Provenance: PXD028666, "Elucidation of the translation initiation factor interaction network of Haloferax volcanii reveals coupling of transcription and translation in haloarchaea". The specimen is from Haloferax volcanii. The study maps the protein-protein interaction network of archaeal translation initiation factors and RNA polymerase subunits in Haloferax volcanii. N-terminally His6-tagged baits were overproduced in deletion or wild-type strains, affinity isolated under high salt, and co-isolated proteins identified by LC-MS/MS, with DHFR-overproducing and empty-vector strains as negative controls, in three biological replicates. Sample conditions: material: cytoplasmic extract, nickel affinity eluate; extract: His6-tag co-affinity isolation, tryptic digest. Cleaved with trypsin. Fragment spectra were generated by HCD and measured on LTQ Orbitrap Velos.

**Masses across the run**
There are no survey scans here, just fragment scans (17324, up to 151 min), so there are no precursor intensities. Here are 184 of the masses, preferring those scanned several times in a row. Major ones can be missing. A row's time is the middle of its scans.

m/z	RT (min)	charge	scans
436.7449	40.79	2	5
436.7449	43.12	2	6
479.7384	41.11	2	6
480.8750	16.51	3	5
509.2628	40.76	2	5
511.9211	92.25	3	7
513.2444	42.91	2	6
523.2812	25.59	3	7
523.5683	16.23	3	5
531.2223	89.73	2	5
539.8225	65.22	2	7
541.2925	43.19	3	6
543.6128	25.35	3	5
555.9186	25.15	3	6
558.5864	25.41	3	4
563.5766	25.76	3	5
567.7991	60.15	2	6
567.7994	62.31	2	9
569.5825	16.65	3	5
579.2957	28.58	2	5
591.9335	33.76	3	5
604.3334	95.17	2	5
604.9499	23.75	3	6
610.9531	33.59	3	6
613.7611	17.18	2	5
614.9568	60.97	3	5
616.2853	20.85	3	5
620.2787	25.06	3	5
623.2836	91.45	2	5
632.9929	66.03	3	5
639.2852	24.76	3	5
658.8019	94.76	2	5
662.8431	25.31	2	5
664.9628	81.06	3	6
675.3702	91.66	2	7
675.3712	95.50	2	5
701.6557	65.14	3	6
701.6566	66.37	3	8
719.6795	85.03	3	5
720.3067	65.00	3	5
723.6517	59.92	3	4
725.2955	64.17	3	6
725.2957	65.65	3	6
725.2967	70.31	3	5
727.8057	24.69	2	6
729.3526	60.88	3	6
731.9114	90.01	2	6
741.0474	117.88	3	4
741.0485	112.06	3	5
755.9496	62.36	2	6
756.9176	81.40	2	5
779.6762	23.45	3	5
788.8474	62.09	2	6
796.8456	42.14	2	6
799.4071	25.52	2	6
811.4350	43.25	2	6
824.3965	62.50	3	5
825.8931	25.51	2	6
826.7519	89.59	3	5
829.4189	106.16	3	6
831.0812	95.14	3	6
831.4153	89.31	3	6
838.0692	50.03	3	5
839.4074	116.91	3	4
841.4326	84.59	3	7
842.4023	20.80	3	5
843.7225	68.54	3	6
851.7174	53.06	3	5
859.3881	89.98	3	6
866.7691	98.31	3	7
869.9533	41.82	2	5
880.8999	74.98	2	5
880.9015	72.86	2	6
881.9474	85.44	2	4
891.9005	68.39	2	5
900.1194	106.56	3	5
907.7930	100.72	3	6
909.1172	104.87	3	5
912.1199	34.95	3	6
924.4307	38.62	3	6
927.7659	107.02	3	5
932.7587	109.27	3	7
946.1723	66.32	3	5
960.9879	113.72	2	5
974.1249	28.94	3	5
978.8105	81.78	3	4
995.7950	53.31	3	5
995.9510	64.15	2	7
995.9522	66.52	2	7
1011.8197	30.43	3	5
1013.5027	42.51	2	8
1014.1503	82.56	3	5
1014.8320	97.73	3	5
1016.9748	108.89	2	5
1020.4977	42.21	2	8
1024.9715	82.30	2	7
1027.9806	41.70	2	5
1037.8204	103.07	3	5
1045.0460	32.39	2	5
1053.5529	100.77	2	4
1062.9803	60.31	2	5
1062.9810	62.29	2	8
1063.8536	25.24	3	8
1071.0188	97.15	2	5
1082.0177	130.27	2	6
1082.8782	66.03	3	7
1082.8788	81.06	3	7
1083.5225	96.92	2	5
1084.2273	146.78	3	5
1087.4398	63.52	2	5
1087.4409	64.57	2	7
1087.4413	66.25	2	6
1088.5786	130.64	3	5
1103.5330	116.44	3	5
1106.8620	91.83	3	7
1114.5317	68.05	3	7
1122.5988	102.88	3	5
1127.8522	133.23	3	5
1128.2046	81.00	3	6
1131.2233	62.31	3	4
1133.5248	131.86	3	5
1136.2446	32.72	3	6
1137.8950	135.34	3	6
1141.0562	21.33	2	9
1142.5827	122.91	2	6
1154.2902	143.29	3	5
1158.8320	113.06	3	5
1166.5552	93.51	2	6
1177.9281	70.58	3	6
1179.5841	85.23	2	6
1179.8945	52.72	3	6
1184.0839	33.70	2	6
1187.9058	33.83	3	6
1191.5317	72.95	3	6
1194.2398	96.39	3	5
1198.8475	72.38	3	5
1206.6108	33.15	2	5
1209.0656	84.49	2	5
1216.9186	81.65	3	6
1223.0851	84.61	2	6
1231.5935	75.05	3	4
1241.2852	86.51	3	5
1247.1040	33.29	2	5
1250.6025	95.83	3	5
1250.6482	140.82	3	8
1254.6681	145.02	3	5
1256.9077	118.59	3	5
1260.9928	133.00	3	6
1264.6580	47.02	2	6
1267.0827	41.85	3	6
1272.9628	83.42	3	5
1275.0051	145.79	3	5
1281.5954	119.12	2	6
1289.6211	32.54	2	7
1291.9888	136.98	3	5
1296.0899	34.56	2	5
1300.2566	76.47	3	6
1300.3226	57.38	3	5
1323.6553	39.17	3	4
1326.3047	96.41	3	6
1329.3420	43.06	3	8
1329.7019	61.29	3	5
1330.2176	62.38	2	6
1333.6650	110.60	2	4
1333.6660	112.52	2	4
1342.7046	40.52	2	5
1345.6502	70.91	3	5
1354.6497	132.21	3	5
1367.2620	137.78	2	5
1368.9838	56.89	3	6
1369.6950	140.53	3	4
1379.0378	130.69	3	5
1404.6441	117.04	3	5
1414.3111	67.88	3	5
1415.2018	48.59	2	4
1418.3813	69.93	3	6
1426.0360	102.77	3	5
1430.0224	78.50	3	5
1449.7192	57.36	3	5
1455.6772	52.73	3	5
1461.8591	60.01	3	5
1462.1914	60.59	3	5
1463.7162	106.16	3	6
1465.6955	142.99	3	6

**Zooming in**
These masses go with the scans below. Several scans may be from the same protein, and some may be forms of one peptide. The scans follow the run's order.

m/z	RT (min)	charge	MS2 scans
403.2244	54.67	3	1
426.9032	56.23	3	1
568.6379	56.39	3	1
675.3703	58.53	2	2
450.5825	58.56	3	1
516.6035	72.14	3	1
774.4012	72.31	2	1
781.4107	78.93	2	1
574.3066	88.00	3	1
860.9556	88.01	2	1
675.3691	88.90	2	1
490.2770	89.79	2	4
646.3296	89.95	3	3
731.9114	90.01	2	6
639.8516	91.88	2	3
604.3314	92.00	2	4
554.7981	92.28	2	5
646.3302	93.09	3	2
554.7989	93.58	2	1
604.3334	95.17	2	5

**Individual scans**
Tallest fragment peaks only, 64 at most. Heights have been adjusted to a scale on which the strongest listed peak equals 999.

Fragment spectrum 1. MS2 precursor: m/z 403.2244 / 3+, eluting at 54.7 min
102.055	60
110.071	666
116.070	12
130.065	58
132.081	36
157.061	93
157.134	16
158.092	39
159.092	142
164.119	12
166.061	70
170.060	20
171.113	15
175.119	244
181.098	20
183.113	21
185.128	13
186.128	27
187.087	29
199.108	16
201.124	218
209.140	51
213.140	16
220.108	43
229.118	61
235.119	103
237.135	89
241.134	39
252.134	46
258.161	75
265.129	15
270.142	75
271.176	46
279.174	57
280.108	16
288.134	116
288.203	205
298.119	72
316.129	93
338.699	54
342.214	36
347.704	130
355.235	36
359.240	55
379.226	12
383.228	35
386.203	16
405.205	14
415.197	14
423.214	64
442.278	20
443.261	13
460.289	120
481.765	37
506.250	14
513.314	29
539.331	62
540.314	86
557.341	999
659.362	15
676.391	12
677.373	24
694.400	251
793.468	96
Assigned peaks: 102.055 = Imm-E; 110.071 = Imm-H; 157.134 = internal AI-CO; 158.092 = y1-NH3; 159.092 = Imm-W; 171.113 = internal PT-CO; 175.119 = y1; 181.098 = internal PT-H2O; 185.128 = internal AI; 199.108 = internal PT; 201.124 = a2; 209.140 = internal VH-CO; 229.118 = b2; 235.119 = internal HP; 237.135 = internal VH; 271.176 = y2-NH3; 279.174 = y5^2; 288.134 = internal EW-CO; 288.203 = y2; 298.119 = internal EW-H2O; 316.129 = internal EW; 338.699 = y6-H2O^2; 342.214 = y3-NH3; 347.704 = y6^2; 359.240 = y3; 383.228 = internal PTAI; 415.197 = b3; 423.214 = internal WVH; 442.278 = y4-H2O; 443.261 = y4-NH3; 460.289 = y4; 481.765 = y8-NH3^2; 539.331 = y5-H2O; 540.314 = y5-NH3; 557.341 = y5; 676.391 = y6-H2O; 677.373 = y6-NH3; 694.400 = y6; 793.468 = y7
Putative peptide: VEWVHPTAIR, probability 99%
Source protein: NUDIX domain-containing protein (JK351_12485, A0A8T5C3S2)

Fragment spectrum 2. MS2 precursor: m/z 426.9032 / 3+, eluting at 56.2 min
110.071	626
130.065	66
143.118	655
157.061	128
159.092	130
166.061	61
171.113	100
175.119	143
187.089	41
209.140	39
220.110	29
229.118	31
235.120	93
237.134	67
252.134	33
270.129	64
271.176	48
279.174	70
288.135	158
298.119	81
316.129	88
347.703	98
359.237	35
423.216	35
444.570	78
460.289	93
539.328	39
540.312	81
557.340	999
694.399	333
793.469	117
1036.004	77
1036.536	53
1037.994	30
Compared with scan 1, the neutral mass is about 71.04 Da heavier. The peaks in common include scan 1's y1, y3, y4, y5, y5^2, y6, y6^2 and y7.
Assigned peaks: 110.071 = Imm-H; 143.118 = a2; 159.092 = Imm-W; 171.113 = b2; 175.119 = y1; 209.140 = internal VH-CO; 229.118 = internal VE; 235.120 = internal HP; 237.134 = internal VH; 271.176 = y2-NH3; 279.174 = y5^2; 288.135 = internal EW-CO; 298.119 = internal EW-H2O; 316.129 = internal EW; 347.703 = y6^2; 359.237 = y3; 423.216 = internal WVH; 460.289 = y4; 539.328 = y5-H2O; 540.312 = y5-NH3; 557.340 = y5; 694.399 = y6; 793.469 = y7
Putative peptide: AVEWVHPTAIR, probability 99%
Source protein: NUDIX domain-containing protein (JK351_12485, A0A8T5C3S2)

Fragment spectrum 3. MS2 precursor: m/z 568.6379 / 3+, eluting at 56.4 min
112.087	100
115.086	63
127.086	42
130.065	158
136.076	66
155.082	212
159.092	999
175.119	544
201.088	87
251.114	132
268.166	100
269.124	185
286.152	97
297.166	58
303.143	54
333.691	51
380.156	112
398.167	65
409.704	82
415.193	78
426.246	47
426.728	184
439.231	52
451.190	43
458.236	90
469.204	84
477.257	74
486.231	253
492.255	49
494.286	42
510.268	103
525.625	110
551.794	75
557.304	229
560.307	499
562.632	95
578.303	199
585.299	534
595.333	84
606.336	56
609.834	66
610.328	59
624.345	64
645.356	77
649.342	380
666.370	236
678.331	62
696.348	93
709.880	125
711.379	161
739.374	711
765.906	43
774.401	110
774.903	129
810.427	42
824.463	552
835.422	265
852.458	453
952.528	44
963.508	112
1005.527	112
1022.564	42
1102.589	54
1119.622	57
Assigned peaks: 112.087 = Imm-R-NH3; 127.086 = internal PG-CO; 136.076 = Imm-Y; 155.082 = internal PG; 159.092 = Imm-W; 175.119 = y1; 201.088 = internal EA; 268.166 = internal AVP; 269.124 = b2-NH3; 286.152 = b2; 333.691 = y5^2; 398.167 = b3-NH3; 415.193 = b3; 426.728 = b8^2; 458.236 = a4; 469.204 = b4-NH3; 477.257 = y3-NH3; 486.231 = b4; 492.255 = internal ATYR; 494.286 = y3; 525.625 = y13^3; 551.794 = y9-NH3^2; 557.304 = a5; 560.307 = y9^2; 562.632 = precursor-H2O^3; 578.303 = y4-NH3; 585.299 = b5; 595.333 = y4; 609.834 = y10^2; 645.356 = y11^2; 649.342 = y5-NH3; 666.370 = y5; 678.331 = b12-H2O^2; 709.880 = y12^2; 711.379 = a7; 739.374 = b7; 824.463 = a8; 835.422 = b8-NH3; 852.458 = b8; 1005.527 = y8-NH3; 1022.564 = y8; 1102.589 = y9-NH3; 1119.622 = y9
Putative peptide: EREAVPGLWATYRR, probability 99%
Source protein: NUDIX domain-containing protein (JK351_12485, A0A8T5C3S2)

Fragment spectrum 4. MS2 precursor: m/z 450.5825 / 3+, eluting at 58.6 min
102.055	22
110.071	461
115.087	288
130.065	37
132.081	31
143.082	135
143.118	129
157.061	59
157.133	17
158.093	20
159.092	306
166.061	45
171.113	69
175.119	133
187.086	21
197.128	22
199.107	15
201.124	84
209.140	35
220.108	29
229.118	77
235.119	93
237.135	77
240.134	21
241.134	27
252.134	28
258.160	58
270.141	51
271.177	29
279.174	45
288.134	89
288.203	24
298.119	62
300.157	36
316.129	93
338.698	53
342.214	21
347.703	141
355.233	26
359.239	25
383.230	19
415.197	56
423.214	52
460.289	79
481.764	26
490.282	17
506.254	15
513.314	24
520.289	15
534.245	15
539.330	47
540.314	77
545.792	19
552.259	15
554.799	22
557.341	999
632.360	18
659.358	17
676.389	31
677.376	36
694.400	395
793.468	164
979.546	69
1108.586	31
Against scan 2, the neutral mass is about 71.04 Da heavier. The peaks in common include that scan's y1, y3, y4, y5, y5^2, y6, y6^2 and y7.
Assigned peaks: 102.055 = Imm-E; 110.071 = Imm-H; 115.087 = a2; 143.082 = b2; 143.118 = internal AV-CO; 158.093 = y1-NH3; 159.092 = Imm-W; 171.113 = internal AV; 175.119 = y1; 199.107 = internal PT; 201.124 = internal VE-CO; 209.140 = internal VH-CO; 229.118 = internal VE; 235.119 = internal HP; 237.135 = internal VH; 271.177 = y2-NH3; 279.174 = y5^2; 288.134 = internal EW-CO; 288.203 = y2; 298.119 = internal EW-H2O; 300.157 = internal AVE; 316.129 = internal EW; 338.698 = y6-H2O^2; 342.214 = y3-NH3; 347.703 = y6^2; 359.239 = y3; 383.230 = internal PTAI; 415.197 = internal VEW; 423.214 = internal WVH; 460.289 = y4; 481.764 = y8-NH3^2; 490.282 = y8^2; 539.330 = y5-H2O; 540.314 = y5-NH3; 545.792 = y9-H2O^2; 552.259 = internal EWVH; 554.799 = y9^2; 557.341 = y5; 676.389 = y6-H2O; 677.376 = y6-NH3; 694.400 = y6; 793.468 = y7; 979.546 = y8; 1108.586 = y9
Putative peptide: AAVEWVHPTAIR, probability 99%
Source protein: NUDIX domain-containing protein (JK351_12485, A0A8T5C3S2)

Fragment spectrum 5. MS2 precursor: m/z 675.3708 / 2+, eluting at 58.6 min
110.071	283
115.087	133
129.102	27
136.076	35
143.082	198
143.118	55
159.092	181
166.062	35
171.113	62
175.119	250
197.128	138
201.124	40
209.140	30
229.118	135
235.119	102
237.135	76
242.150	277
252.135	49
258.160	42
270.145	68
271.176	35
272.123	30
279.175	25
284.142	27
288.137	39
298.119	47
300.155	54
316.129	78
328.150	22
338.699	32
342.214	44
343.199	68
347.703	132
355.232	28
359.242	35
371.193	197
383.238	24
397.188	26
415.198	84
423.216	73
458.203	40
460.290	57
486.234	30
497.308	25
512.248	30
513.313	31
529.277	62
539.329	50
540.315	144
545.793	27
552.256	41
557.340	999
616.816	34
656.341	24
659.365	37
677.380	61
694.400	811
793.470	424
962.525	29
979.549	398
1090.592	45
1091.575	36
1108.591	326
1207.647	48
Same neutral mass as scan 4, at another charge and at about the same time. The peaks in common include scan 4's y3, y4, y5, y6, y6^2, y7, y8 and y9.
Assigned peaks: 110.071 = Imm-H; 115.087 = a2; 143.082 = b2; 143.118 = internal AV-CO; 159.092 = Imm-W; 171.113 = internal AV; 175.119 = y1; 201.124 = internal VE-CO; 209.140 = internal VH-CO; 229.118 = internal VE; 235.119 = internal HP; 237.135 = internal VH; 242.150 = b3; 252.135 = internal PTA-H2O; 270.145 = internal PTA; 271.176 = y2-NH3; 288.137 = internal EW-CO; 298.119 = internal EW-H2O; 300.155 = internal AVE; 316.129 = internal EW; 338.699 = y6-H2O^2; 342.214 = y3-NH3; 343.199 = a4; 347.703 = y6^2; 359.242 = y3; 371.193 = b4; 397.188 = internal VEW-H2O; 415.198 = internal VEW; 423.216 = internal WVH; 460.290 = y4; 486.234 = internal AVEW; 539.329 = y5-H2O; 540.315 = y5-NH3; 545.793 = y9-H2O^2; 552.256 = internal EWVH; 557.340 = y5; 656.341 = b6; 694.400 = y6; 793.470 = y7; 962.525 = y8-NH3; 979.549 = y8; 1108.591 = y9
Putative peptide: AAVEWVHPTAIR, probability 99%
Source protein: NUDIX domain-containing protein (JK351_12485, A0A8T5C3S2)

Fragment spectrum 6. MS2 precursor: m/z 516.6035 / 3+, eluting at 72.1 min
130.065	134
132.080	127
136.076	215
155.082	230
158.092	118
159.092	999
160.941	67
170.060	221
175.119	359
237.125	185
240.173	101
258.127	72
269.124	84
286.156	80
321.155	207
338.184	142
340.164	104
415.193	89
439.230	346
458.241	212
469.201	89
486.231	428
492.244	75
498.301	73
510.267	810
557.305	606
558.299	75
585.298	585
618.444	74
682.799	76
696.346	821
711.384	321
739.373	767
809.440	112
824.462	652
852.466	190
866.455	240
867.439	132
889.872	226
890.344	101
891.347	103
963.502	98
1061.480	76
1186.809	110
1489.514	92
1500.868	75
Compared with scan 3, the neutral mass is about 156.10 Da lighter. Recurring here: that scan's b2, b3, b4, b5, b7, b8 and y1. Shifted by that mass: scan 3's y3 to 338.184 (y2 here), y4 to 439.230 (y3 here), y5 to 510.267 (y4 here), y8 to 866.455 (y7 here), y9 to 963.502 (y8 here).
Assigned peaks: 136.076 = Imm-Y; 155.082 = internal PG; 158.092 = y1-NH3; 159.092 = Imm-W; 175.119 = y1; 269.124 = b2-NH3; 286.156 = b2; 321.155 = y2-NH3; 338.184 = y2; 340.164 = y5-NH3^2; 415.193 = b3; 439.230 = y3; 469.201 = b4-NH3; 486.231 = b4; 510.267 = y4; 557.305 = a5; 558.299 = y10-H2O^2; 585.298 = b5; 696.346 = y5; 711.384 = a7; 739.373 = b7; 809.440 = y6; 824.462 = a8; 852.466 = b8; 866.455 = y7; 963.502 = y8
Putative peptide: EREAVPGLWATYR, probability 99%
Source protein: NUDIX domain-containing protein (JK351_12485, A0A8T5C3S2)

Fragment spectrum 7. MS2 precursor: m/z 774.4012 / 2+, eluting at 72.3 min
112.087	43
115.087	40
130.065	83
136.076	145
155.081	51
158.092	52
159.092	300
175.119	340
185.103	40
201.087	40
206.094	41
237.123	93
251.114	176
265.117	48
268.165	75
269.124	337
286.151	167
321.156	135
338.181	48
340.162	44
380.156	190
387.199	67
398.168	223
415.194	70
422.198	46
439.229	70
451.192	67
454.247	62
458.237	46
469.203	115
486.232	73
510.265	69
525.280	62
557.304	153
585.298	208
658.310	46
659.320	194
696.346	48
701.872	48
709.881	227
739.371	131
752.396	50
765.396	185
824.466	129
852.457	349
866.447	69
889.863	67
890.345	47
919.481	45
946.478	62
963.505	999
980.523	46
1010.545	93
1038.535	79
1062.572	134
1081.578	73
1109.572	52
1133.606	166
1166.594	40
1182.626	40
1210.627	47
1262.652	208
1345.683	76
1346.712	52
The same neutral mass as scan 6, in a different charge state and at about the same time. Recurring here: scan 6's b8, y1, y2, y3, y4, y5, y7 and y8.
Assigned peaks: 112.087 = Imm-R-NH3; 136.076 = Imm-Y; 155.081 = internal PG; 158.092 = y1-NH3; 159.092 = Imm-W; 175.119 = y1; 201.087 = internal EA; 237.123 = internal TY-CO; 265.117 = internal TY; 268.165 = internal AVP; 269.124 = b2-NH3; 286.151 = b2; 321.156 = y2-NH3; 338.181 = y2; 387.199 = a3; 398.168 = b3-NH3; 415.194 = b3; 422.198 = y3-NH3; 439.229 = y3; 454.247 = internal PGLW; 458.237 = a4; 469.203 = b4-NH3; 486.232 = b4; 510.265 = y4; 525.280 = internal PGLWA; 557.304 = a5; 585.298 = b5; 696.346 = y5; 709.881 = y12^2; 739.371 = b7; 765.396 = precursor-H2O^2; 824.466 = a8; 852.457 = b8; 866.447 = y7; 946.478 = y8-NH3; 963.505 = y8; 1010.545 = a9; 1038.535 = b9; 1062.572 = y9; 1081.578 = a10; 1109.572 = b10; 1133.606 = y10; 1182.626 = a11; 1210.627 = b11; 1262.652 = y11
Putative peptide: EREAVPGLWATYR, probability 99%
Source protein: NUDIX domain-containing protein (JK351_12485, A0A8T5C3S2)

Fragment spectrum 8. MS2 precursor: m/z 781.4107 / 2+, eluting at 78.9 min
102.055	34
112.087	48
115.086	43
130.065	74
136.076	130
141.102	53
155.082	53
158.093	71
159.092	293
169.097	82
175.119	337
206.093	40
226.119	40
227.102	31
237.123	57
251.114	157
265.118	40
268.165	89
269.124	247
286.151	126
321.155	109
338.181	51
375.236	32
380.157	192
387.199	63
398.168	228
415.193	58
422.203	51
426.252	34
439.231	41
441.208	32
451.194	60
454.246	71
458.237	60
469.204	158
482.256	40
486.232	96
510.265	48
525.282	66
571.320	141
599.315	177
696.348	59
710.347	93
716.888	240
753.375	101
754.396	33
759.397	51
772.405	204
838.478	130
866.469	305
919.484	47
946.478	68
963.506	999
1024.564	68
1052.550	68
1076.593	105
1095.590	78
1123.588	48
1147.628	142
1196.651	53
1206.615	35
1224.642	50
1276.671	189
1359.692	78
Assigned peaks: no assignments
Putative peptide: not identified

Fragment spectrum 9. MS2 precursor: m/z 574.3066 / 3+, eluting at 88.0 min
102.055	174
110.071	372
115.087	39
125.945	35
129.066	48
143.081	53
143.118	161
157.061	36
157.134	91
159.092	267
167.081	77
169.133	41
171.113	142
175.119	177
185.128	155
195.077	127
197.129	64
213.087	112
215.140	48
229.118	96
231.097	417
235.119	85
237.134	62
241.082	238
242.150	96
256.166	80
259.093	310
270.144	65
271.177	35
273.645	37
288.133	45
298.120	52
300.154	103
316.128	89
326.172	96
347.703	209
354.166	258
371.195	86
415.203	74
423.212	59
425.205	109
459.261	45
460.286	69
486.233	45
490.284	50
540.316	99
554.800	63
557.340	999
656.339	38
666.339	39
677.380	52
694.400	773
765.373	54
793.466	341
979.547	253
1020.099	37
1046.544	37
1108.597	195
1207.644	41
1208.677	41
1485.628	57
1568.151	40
Against scan 5, this peptide measures about 371.17 Da heavier. Shared peaks include scan 5's y1, y4, y5, y6, y6^2, y7, y8 and y9.
Assigned peaks: 102.055 = a1; 110.071 = Imm-H; 115.087 = internal AA-CO; 143.081 = internal AA; 143.118 = internal AV-CO; 157.134 = internal LA-CO; 159.092 = Imm-W; 171.113 = internal AV; 175.119 = y1; 185.128 = internal LA; 229.118 = internal VE; 231.097 = a2; 235.119 = internal HP; 237.134 = internal VH; 241.082 = b2-H2O; 242.150 = internal AAV; 256.166 = internal LAA; 259.093 = b2; 270.144 = internal PTA; 271.177 = y2-NH3; 288.133 = internal EW-CO; 298.120 = internal EW-H2O; 300.154 = internal AVE; 316.128 = internal EW; 347.703 = y6^2; 354.166 = b3-H2O; 371.195 = internal AAVE; 423.212 = internal WVH; 425.205 = b4-H2O; 460.286 = y4; 486.233 = internal AVEW; 540.316 = y5-NH3; 554.800 = y9^2; 557.340 = y5; 677.380 = y6-NH3; 694.400 = y6; 793.466 = y7; 979.547 = y8; 1108.597 = y9
Putative peptide: EELAAVEWVHPTAIR, probability 99%
Source protein: NUDIX domain-containing protein (JK351_12485, A0A8T5C3S2)

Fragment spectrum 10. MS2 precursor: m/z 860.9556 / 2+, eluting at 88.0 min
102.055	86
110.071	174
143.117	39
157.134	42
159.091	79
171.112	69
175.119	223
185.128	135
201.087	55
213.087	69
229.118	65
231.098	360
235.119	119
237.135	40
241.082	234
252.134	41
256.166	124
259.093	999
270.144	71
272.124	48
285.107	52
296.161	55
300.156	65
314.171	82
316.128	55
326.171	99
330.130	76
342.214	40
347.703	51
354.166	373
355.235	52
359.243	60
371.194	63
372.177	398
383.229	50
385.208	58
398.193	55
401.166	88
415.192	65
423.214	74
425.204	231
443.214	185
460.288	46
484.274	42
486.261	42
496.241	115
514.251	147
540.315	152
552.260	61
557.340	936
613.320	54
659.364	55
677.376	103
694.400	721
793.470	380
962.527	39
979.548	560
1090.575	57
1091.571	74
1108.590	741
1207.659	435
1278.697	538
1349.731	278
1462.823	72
The same neutral mass as scan 9, in a different charge state and at about the same time. Shared peaks include that scan's b2, y1, y4, y5, y6, y7, y8 and y9.
Assigned peaks: 102.055 = a1; 110.071 = Imm-H; 143.117 = internal AV-CO; 157.134 = internal LA-CO; 159.091 = Imm-W; 171.112 = internal AV; 175.119 = y1; 185.128 = internal LA; 229.118 = internal VE; 231.098 = a2; 235.119 = internal HP; 237.135 = internal VH; 241.082 = b2-H2O; 252.134 = internal PTA-H2O; 256.166 = internal LAA; 259.093 = b2; 270.144 = internal PTA; 296.161 = internal ELA-H2O; 300.156 = internal AVE; 314.171 = internal ELA; 316.128 = internal EW; 342.214 = y3-NH3; 354.166 = b3-H2O; 355.235 = internal LAAV; 359.243 = y3; 371.194 = internal AAVE; 372.177 = b3; 383.229 = internal PTAI; 385.208 = internal ELAA; 423.214 = internal WVH; 425.204 = b4-H2O; 443.214 = b4; 460.288 = y4; 496.241 = b5-H2O; 514.251 = b5; 540.315 = y5-NH3; 552.260 = internal EWVH; 557.340 = y5; 613.320 = b6; 677.376 = y6-NH3; 694.400 = y6; 793.470 = y7; 962.527 = y8-NH3; 979.548 = y8; 1090.575 = y9-H2O; 1091.571 = y9-NH3; 1108.590 = y9; 1207.659 = y10; 1278.697 = y11; 1349.731 = y12; 1462.823 = y13
Putative peptide: EELAAVEWVHPTAIR, probability 99%
Source protein: NUDIX domain-containing protein (JK351_12485, A0A8T5C3S2)

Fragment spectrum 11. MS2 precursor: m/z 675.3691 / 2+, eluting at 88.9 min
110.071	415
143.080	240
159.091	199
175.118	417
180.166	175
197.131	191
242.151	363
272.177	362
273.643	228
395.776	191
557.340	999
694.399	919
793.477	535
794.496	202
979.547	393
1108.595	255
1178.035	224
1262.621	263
Same neutral mass as scan 4, at another charge, but 30 min later. Recurring here: that scan's b2, y1, y5, y6, y7, y8 and y9.
Assigned peaks: 110.071 = Imm-H; 143.080 = b2; 159.091 = Imm-W; 175.118 = y1; 242.151 = b3; 557.340 = y5; 694.399 = y6; 793.477 = y7; 979.547 = y8; 1108.595 = y9
Putative peptide: AAVEWVHPTAIR, probability 99%
Source protein: NUDIX domain-containing protein (JK351_12485, A0A8T5C3S2)

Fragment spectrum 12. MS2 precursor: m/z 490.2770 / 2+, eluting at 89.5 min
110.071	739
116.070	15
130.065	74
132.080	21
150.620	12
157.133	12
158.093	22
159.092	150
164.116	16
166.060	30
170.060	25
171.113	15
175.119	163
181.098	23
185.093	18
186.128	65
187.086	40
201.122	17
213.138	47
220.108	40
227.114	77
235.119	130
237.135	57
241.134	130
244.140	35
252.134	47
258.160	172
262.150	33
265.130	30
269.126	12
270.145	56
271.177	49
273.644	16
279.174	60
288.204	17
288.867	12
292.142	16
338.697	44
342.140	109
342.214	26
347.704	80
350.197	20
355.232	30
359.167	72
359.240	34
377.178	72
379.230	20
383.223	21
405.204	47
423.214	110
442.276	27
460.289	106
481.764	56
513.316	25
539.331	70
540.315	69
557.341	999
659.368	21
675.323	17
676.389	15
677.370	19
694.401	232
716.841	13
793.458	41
Relative to scan 1, this peptide measures about 228.11 Da lighter. The peaks in common include that scan's y1, y2, y3, y4, y5, y5^2, y6 and y6^2.
Assigned peaks: 110.071 = Imm-H; 158.093 = y1-NH3; 159.092 = Imm-W; 175.119 = y1; 235.119 = internal HP; 237.135 = internal VH; 252.134 = internal PTA-H2O; 258.160 = a2; 270.145 = internal PTA; 271.177 = y2-NH3; 279.174 = y5^2; 288.204 = y2; 338.697 = y6-H2O^2; 342.214 = y3-NH3; 347.704 = y6^2; 359.240 = y3; 405.204 = b3-H2O; 423.214 = b3; 442.276 = y4-H2O; 460.289 = y4; 481.764 = precursor-NH3^2; 539.331 = y5-H2O; 540.315 = y5-NH3; 557.341 = y5; 676.389 = y6-H2O; 677.370 = y6-NH3; 694.401 = y6
Putative peptide: WVHPTAIR, probability 99%
Source protein: NUDIX domain-containing protein (JK351_12485, A0A8T5C3S2)

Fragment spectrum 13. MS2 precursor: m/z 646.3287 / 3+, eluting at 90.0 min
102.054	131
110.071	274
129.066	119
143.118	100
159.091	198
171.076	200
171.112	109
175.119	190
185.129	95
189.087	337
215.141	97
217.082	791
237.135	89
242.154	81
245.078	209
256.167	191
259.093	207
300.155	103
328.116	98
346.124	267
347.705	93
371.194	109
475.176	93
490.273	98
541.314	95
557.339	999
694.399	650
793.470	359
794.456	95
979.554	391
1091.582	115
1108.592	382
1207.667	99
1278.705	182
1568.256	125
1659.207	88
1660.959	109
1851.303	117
Against scan 9, the neutral mass is about 216.07 Da heavier. Shared peaks include scan 9's y1, y5, y6, y6^2, y7, y8 and y9.
Assigned peaks: 102.054 = Imm-E; 110.071 = Imm-H; 143.118 = internal AV-CO; 159.091 = Imm-W; 171.112 = internal AV; 175.119 = y1; 185.129 = internal LA; 189.087 = a2; 217.082 = b2; 237.135 = internal VH; 245.078 = internal DE; 256.167 = internal LAA; 259.093 = internal EE; 300.155 = internal AVE; 328.116 = b3-H2O; 346.124 = b3; 347.705 = y6^2; 371.194 = internal AAVE; 475.176 = b4; 490.273 = y8^2; 557.339 = y5; 694.399 = y6; 793.470 = y7; 979.554 = y8; 1091.582 = y9-NH3; 1108.592 = y9; 1207.667 = y10; 1278.705 = y11
Putative peptide: TDEELAAVEWVHPTAIR, probability 99%
Source protein: NUDIX domain-containing protein (JK351_12485, A0A8T5C3S2)

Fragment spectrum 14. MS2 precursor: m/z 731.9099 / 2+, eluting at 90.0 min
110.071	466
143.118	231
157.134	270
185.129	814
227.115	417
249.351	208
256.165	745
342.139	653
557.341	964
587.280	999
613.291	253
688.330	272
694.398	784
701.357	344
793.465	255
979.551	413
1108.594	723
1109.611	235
Against scan 5, the neutral mass is about 113.08 Da heavier. Shared peaks include that scan's y5, y6, y7, y8 and y9. Moved by the same mass: that scan's b2 to 256.165 (b3 here).
Assigned peaks: 110.071 = Imm-H; 157.134 = a2; 185.129 = b2; 256.165 = b3; 557.341 = y5; 694.398 = y6; 793.465 = y7; 979.551 = y8; 1108.594 = y9
Putative peptide: LAAVEWVHPTAIR, probability 99%
Source protein: NUDIX domain-containing protein (JK351_12485, A0A8T5C3S2)

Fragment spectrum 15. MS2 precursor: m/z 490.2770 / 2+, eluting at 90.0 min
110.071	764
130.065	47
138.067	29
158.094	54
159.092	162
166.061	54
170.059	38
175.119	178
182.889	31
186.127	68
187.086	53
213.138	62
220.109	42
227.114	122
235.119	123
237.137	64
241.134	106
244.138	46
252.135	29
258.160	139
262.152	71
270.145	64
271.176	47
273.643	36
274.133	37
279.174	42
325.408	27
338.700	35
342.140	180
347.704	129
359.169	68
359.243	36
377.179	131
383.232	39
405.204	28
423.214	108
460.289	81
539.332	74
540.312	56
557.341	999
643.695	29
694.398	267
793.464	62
Same precursor as scan 12 and at about the same time. Recurring here: scan 12's b3, y1, y3, y4, y5, y5^2, y6 and y6^2.
Assigned peaks: 110.071 = Imm-H; 158.094 = y1-NH3; 159.092 = Imm-W; 175.119 = y1; 235.119 = internal HP; 237.137 = internal VH; 252.135 = internal PTA-H2O; 258.160 = a2; 270.145 = internal PTA; 271.176 = y2-NH3; 279.174 = y5^2; 338.700 = y6-H2O^2; 347.704 = y6^2; 359.243 = y3; 383.232 = internal PTAI; 405.204 = b3-H2O; 423.214 = b3; 460.289 = y4; 539.332 = y5-H2O; 540.312 = y5-NH3; 557.341 = y5; 694.398 = y6; 793.464 = y7
Putative peptide: WVHPTAIR, probability 99%
Source protein: NUDIX domain-containing protein (JK351_12485, A0A8T5C3S2)

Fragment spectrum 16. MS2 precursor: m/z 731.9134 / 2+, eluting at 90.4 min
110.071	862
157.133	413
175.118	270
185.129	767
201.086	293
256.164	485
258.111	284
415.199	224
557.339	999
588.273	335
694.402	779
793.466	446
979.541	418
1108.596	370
The same precursor as scan 14 and at about the same time. The peaks in common include scan 14's b2, b3, y5, y6, y7, y8 and y9.
Assigned peaks: 110.071 = Imm-H; 157.133 = a2; 175.118 = y1; 185.129 = b2; 256.164 = b3; 415.199 = internal VEW; 557.339 = y5; 694.402 = y6; 793.466 = y7; 979.541 = y8; 1108.596 = y9
Putative peptide: LAAVEWVHPTAIR, probability 99%
Source protein: NUDIX domain-containing protein (JK351_12485, A0A8T5C3S2)

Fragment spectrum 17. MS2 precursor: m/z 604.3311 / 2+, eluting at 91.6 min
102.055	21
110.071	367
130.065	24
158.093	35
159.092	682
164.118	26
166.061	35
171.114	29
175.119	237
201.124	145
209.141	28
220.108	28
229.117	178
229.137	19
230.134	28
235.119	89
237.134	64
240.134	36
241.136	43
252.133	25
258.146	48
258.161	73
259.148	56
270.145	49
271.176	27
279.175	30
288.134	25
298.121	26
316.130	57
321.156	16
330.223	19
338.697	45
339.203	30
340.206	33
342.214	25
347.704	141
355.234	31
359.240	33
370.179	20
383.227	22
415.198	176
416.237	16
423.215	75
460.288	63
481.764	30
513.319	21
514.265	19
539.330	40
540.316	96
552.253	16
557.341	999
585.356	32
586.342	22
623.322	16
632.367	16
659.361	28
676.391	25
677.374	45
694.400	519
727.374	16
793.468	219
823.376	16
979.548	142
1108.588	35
The same neutral mass as scan 1, at another charge, but 37 min later. Shared peaks include scan 1's y1, y3, y4, y5, y5^2, y6, y6^2 and y7.
Assigned peaks: 102.055 = Imm-E; 110.071 = Imm-H; 158.093 = y1-NH3; 159.092 = Imm-W; 175.119 = y1; 201.124 = a2; 209.141 = internal VH-CO; 229.117 = b2; 235.119 = internal HP; 237.134 = internal VH; 252.133 = internal PTA-H2O; 270.145 = internal PTA; 271.176 = y2-NH3; 279.175 = y5^2; 288.134 = internal EW-CO; 298.121 = internal EW-H2O; 316.130 = internal EW; 338.697 = y6-H2O^2; 342.214 = y3-NH3; 347.704 = y6^2; 359.240 = y3; 383.227 = internal PTAI; 415.198 = b3; 423.215 = internal WVH; 460.288 = y4; 481.764 = y8-NH3^2; 514.265 = b4; 539.330 = y5-H2O; 540.316 = y5-NH3; 552.253 = internal EWVH; 557.341 = y5; 676.391 = y6-H2O; 677.374 = y6-NH3; 694.400 = y6; 793.468 = y7; 979.548 = y8; 1108.588 = y9
Putative peptide: VEWVHPTAIR, probability 99%
Source protein: NUDIX domain-containing protein (JK351_12485, A0A8T5C3S2)

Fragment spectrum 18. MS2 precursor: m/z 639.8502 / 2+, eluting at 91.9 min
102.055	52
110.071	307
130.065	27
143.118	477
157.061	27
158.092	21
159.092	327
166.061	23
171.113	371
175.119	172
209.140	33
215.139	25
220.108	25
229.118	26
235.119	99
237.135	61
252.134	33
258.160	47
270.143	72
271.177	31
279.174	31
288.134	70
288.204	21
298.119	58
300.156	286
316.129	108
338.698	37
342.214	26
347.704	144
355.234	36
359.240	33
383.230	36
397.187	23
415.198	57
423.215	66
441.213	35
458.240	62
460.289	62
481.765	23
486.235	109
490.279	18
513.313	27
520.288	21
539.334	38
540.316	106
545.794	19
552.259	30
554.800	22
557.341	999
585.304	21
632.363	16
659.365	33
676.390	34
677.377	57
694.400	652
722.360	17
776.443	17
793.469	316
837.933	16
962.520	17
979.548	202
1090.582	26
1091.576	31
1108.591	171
Same neutral mass as scan 2, in a different charge state, but 36 min later. Recurring here: scan 2's y1, y3, y4, y5, y5^2, y6, y6^2 and y7.
Assigned peaks: 102.055 = Imm-E; 110.071 = Imm-H; 143.118 = a2; 158.092 = y1-NH3; 159.092 = Imm-W; 171.113 = b2; 175.119 = y1; 209.140 = internal VH-CO; 229.118 = internal VE; 235.119 = internal HP; 237.135 = internal VH; 252.134 = internal PTA-H2O; 270.143 = internal PTA; 271.177 = y2-NH3; 279.174 = y5^2; 288.134 = internal EW-CO; 288.204 = y2; 298.119 = internal EW-H2O; 300.156 = b3; 316.129 = internal EW; 338.698 = y6-H2O^2; 342.214 = y3-NH3; 347.704 = y6^2; 359.240 = y3; 383.230 = internal PTAI; 397.187 = internal VEW-H2O; 415.198 = internal VEW; 423.215 = internal WVH; 458.240 = a4; 460.289 = y4; 481.765 = y8-NH3^2; 486.235 = b4; 490.279 = y8^2; 539.334 = y5-H2O; 540.316 = y5-NH3; 545.794 = y9-H2O^2; 552.259 = internal EWVH; 554.800 = y9^2; 557.341 = y5; 585.304 = b5; 676.390 = y6-H2O; 677.377 = y6-NH3; 694.400 = y6; 722.360 = b6; 776.443 = y7-NH3; 793.469 = y7; 962.520 = y8-NH3; 979.548 = y8; 1090.582 = y9-H2O; 1091.576 = y9-H2O iso1; 1108.591 = y9
Putative peptide: AVEWVHPTAIR, probability 99%
Source protein: NUDIX domain-containing protein (JK351_12485, A0A8T5C3S2)

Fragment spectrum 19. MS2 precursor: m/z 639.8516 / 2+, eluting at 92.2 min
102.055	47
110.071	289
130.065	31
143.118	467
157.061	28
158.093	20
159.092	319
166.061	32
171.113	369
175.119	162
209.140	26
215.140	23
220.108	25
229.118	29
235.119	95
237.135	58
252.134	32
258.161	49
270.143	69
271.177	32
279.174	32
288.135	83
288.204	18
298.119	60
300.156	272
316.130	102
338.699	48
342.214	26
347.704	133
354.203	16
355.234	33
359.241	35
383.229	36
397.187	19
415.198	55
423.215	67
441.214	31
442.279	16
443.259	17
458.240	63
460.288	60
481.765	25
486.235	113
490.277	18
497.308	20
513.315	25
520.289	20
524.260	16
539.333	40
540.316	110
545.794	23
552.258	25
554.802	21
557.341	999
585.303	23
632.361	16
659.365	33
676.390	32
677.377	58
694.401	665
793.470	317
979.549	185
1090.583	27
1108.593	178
The same neutral mass as scan 2, in a different charge state, but 36 min later. Recurring here: scan 2's y1, y3, y4, y5, y5^2, y6, y6^2 and y7.
Assigned peaks: 102.055 = Imm-E; 110.071 = Imm-H; 143.118 = a2; 158.093 = y1-NH3; 159.092 = Imm-W; 171.113 = b2; 175.119 = y1; 209.140 = internal VH-CO; 229.118 = internal VE; 235.119 = internal HP; 237.135 = internal VH; 252.134 = internal PTA-H2O; 270.143 = internal PTA; 271.177 = y2-NH3; 279.174 = y5^2; 288.135 = internal EW-CO; 288.204 = y2; 298.119 = internal EW-H2O; 300.156 = b3; 316.130 = internal EW; 338.699 = y6-H2O^2; 342.214 = y3-NH3; 347.704 = y6^2; 359.241 = y3; 383.229 = internal PTAI; 397.187 = internal VEW-H2O; 415.198 = internal VEW; 423.215 = internal WVH; 442.279 = y4-H2O; 443.259 = y4-NH3; 458.240 = a4; 460.288 = y4; 481.765 = y8-NH3^2; 486.235 = b4; 490.277 = y8^2; 539.333 = y5-H2O; 540.316 = y5-NH3; 545.794 = y9-H2O^2; 552.258 = internal EWVH; 554.802 = y9^2; 557.341 = y5; 585.303 = b5; 676.390 = y6-H2O; 677.377 = y6-NH3; 694.401 = y6; 793.470 = y7; 979.549 = y8; 1090.583 = y9-H2O; 1108.593 = y9
Putative peptide: AVEWVHPTAIR, probability 99%
Source protein: NUDIX domain-containing protein (JK351_12485, A0A8T5C3S2)

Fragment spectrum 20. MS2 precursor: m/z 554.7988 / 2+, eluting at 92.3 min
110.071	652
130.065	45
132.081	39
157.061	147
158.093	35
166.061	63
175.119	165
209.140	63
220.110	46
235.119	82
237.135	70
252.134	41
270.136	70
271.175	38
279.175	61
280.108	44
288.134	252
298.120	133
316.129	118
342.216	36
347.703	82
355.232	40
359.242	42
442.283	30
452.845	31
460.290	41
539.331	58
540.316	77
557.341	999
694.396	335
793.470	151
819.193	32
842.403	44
Relative to scan 17, the neutral mass is about 99.06 Da lighter. Recurring here: scan 17's y1, y3, y4, y5, y5^2, y6, y6^2 and y7. Moved by the same mass: scan 17's b3 to 316.129 (b2 here).
Assigned peaks: 110.071 = Imm-H; 158.093 = y1-NH3; 175.119 = y1; 209.140 = internal VH-CO; 235.119 = internal HP; 237.135 = internal VH; 271.175 = y2-NH3; 279.175 = y5^2; 288.134 = a2; 298.120 = b2-H2O; 316.129 = b2; 342.216 = y3-NH3; 347.703 = y6^2; 359.242 = y3; 442.283 = y4-H2O; 460.290 = y4; 539.331 = y5-H2O; 540.316 = y5-NH3; 557.341 = y5; 694.396 = y6; 793.470 = y7
Putative peptide: EWVHPTAIR, probability 99%
Source protein: NUDIX domain-containing protein (JK351_12485, A0A8T5C3S2)

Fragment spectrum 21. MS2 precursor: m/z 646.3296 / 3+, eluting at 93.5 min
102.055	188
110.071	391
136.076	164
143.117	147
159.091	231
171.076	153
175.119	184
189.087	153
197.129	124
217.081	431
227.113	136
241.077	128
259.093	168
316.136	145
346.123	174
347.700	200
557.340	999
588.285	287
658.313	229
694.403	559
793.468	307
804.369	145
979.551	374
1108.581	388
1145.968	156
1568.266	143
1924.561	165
The same precursor as scan 13, but 4 min later. Recurring here: scan 13's b3, y1, y5, y6, y6^2, y7, y8 and y9.
Assigned peaks: 102.055 = Imm-E; 110.071 = Imm-H; 159.091 = Imm-W; 175.119 = y1; 189.087 = a2; 217.081 = b2; 259.093 = internal EE; 346.123 = b3; 347.700 = y6^2; 557.340 = y5; 694.403 = y6; 793.468 = y7; 979.551 = y8; 1108.581 = y9
Putative peptide: TDEELAAVEWVHPTAIR, probability 99%
Source protein: NUDIX domain-containing protein (JK351_12485, A0A8T5C3S2)

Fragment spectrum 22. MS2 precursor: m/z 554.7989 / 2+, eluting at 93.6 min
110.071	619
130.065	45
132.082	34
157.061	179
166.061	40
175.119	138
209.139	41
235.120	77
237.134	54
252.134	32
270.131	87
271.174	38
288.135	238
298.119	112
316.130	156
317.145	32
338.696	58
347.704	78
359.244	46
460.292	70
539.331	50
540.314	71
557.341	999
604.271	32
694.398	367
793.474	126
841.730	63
The same precursor as scan 20. Shared peaks include scan 20's b2, y1, y3, y4, y5, y6, y6^2 and y7.
Assigned peaks: 110.071 = Imm-H; 175.119 = y1; 209.139 = internal VH-CO; 235.120 = internal HP; 237.134 = internal VH; 271.174 = y2-NH3; 288.135 = a2; 298.119 = b2-H2O; 316.130 = b2; 338.696 = y6-H2O^2; 347.704 = y6^2; 359.244 = y3; 460.292 = y4; 539.331 = y5-H2O; 540.314 = y5-NH3; 557.341 = y5; 694.398 = y6; 793.474 = y7
Putative peptide: EWVHPTAIR, probability 99%
Source protein: NUDIX domain-containing protein (JK351_12485, A0A8T5C3S2)

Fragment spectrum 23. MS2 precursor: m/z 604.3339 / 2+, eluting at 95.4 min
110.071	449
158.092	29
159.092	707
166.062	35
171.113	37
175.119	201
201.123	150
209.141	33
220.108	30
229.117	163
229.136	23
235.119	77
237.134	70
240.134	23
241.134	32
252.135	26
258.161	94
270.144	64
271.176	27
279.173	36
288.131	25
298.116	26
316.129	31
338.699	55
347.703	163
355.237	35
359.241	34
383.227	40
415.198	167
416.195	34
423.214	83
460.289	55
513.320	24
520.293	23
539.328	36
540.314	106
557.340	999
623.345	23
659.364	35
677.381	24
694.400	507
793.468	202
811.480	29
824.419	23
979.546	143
The same neutral mass as scan 1, in a different charge state, but 41 min later. The peaks in common include that scan's y1, y3, y4, y5, y5^2, y6, y6^2 and y7.
Assigned peaks: 110.071 = Imm-H; 158.092 = y1-NH3; 159.092 = Imm-W; 175.119 = y1; 201.123 = a2; 209.141 = internal VH-CO; 229.117 = b2; 235.119 = internal HP; 237.134 = internal VH; 252.135 = internal PTA-H2O; 270.144 = internal PTA; 271.176 = y2-NH3; 279.173 = y5^2; 298.116 = internal EW-H2O; 316.129 = internal EW; 338.699 = y6-H2O^2; 347.703 = y6^2; 359.241 = y3; 383.227 = internal PTAI; 415.198 = b3; 423.214 = internal WVH; 460.289 = y4; 539.328 = y5-H2O; 540.314 = y5-NH3; 557.340 = y5; 694.400 = y6; 793.468 = y7; 979.546 = y8
Putative peptide: VEWVHPTAIR, probability 99%
Source protein: NUDIX domain-containing protein (JK351_12485, A0A8T5C3S2)

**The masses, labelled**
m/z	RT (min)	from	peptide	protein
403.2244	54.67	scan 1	VEWVHPTAIR	NUDIX domain-containing protein (A0A8T5C3S2)
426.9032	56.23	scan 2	AVEWVHPTAIR	NUDIX domain-containing protein (A0A8T5C3S2)
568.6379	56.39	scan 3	EREAVPGLWATYRR	NUDIX domain-containing protein (A0A8T5C3S2)
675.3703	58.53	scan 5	AAVEWVHPTAIR	NUDIX domain-containing protein (A0A8T5C3S2)
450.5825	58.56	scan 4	AAVEWVHPTAIR	NUDIX domain-containing protein (A0A8T5C3S2)
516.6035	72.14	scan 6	EREAVPGLWATYR	NUDIX domain-containing protein (A0A8T5C3S2)
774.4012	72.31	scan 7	EREAVPGLWATYR	NUDIX domain-containing protein (A0A8T5C3S2)
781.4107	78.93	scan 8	no label	-
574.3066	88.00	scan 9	EELAAVEWVHPTAIR	NUDIX domain-containing protein (A0A8T5C3S2)
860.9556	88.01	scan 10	EELAAVEWVHPTAIR	NUDIX domain-containing protein (A0A8T5C3S2)
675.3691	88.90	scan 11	AAVEWVHPTAIR	NUDIX domain-containing protein (A0A8T5C3S2)
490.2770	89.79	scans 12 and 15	WVHPTAIR	NUDIX domain-containing protein (A0A8T5C3S2)
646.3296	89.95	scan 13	TDEELAAVEWVHPTAIR	NUDIX domain-containing protein (A0A8T5C3S2)
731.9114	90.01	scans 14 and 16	LAAVEWVHPTAIR	NUDIX domain-containing protein (A0A8T5C3S2)
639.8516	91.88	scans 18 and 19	AVEWVHPTAIR	NUDIX domain-containing protein (A0A8T5C3S2)
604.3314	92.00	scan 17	VEWVHPTAIR	NUDIX domain-containing protein (A0A8T5C3S2)
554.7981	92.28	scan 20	EWVHPTAIR	NUDIX domain-containing protein (A0A8T5C3S2)
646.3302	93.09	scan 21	TDEELAAVEWVHPTAIR	NUDIX domain-containing protein (A0A8T5C3S2)
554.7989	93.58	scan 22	EWVHPTAIR	NUDIX domain-containing protein (A0A8T5C3S2)
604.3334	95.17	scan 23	VEWVHPTAIR	NUDIX domain-containing protein (A0A8T5C3S2)

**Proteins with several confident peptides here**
- Scans 1, 2, 3, 4, 5, 6, 7, 9, 10, 11, 12, 13, 14, 15, 16, 17, 18, 19, 20, 21, 22 and 23: 10 peptides of NUDIX domain-containing protein (JK351_12485, A0A8T5C3S2). These scans cover residues 98-128 of its 413 residues.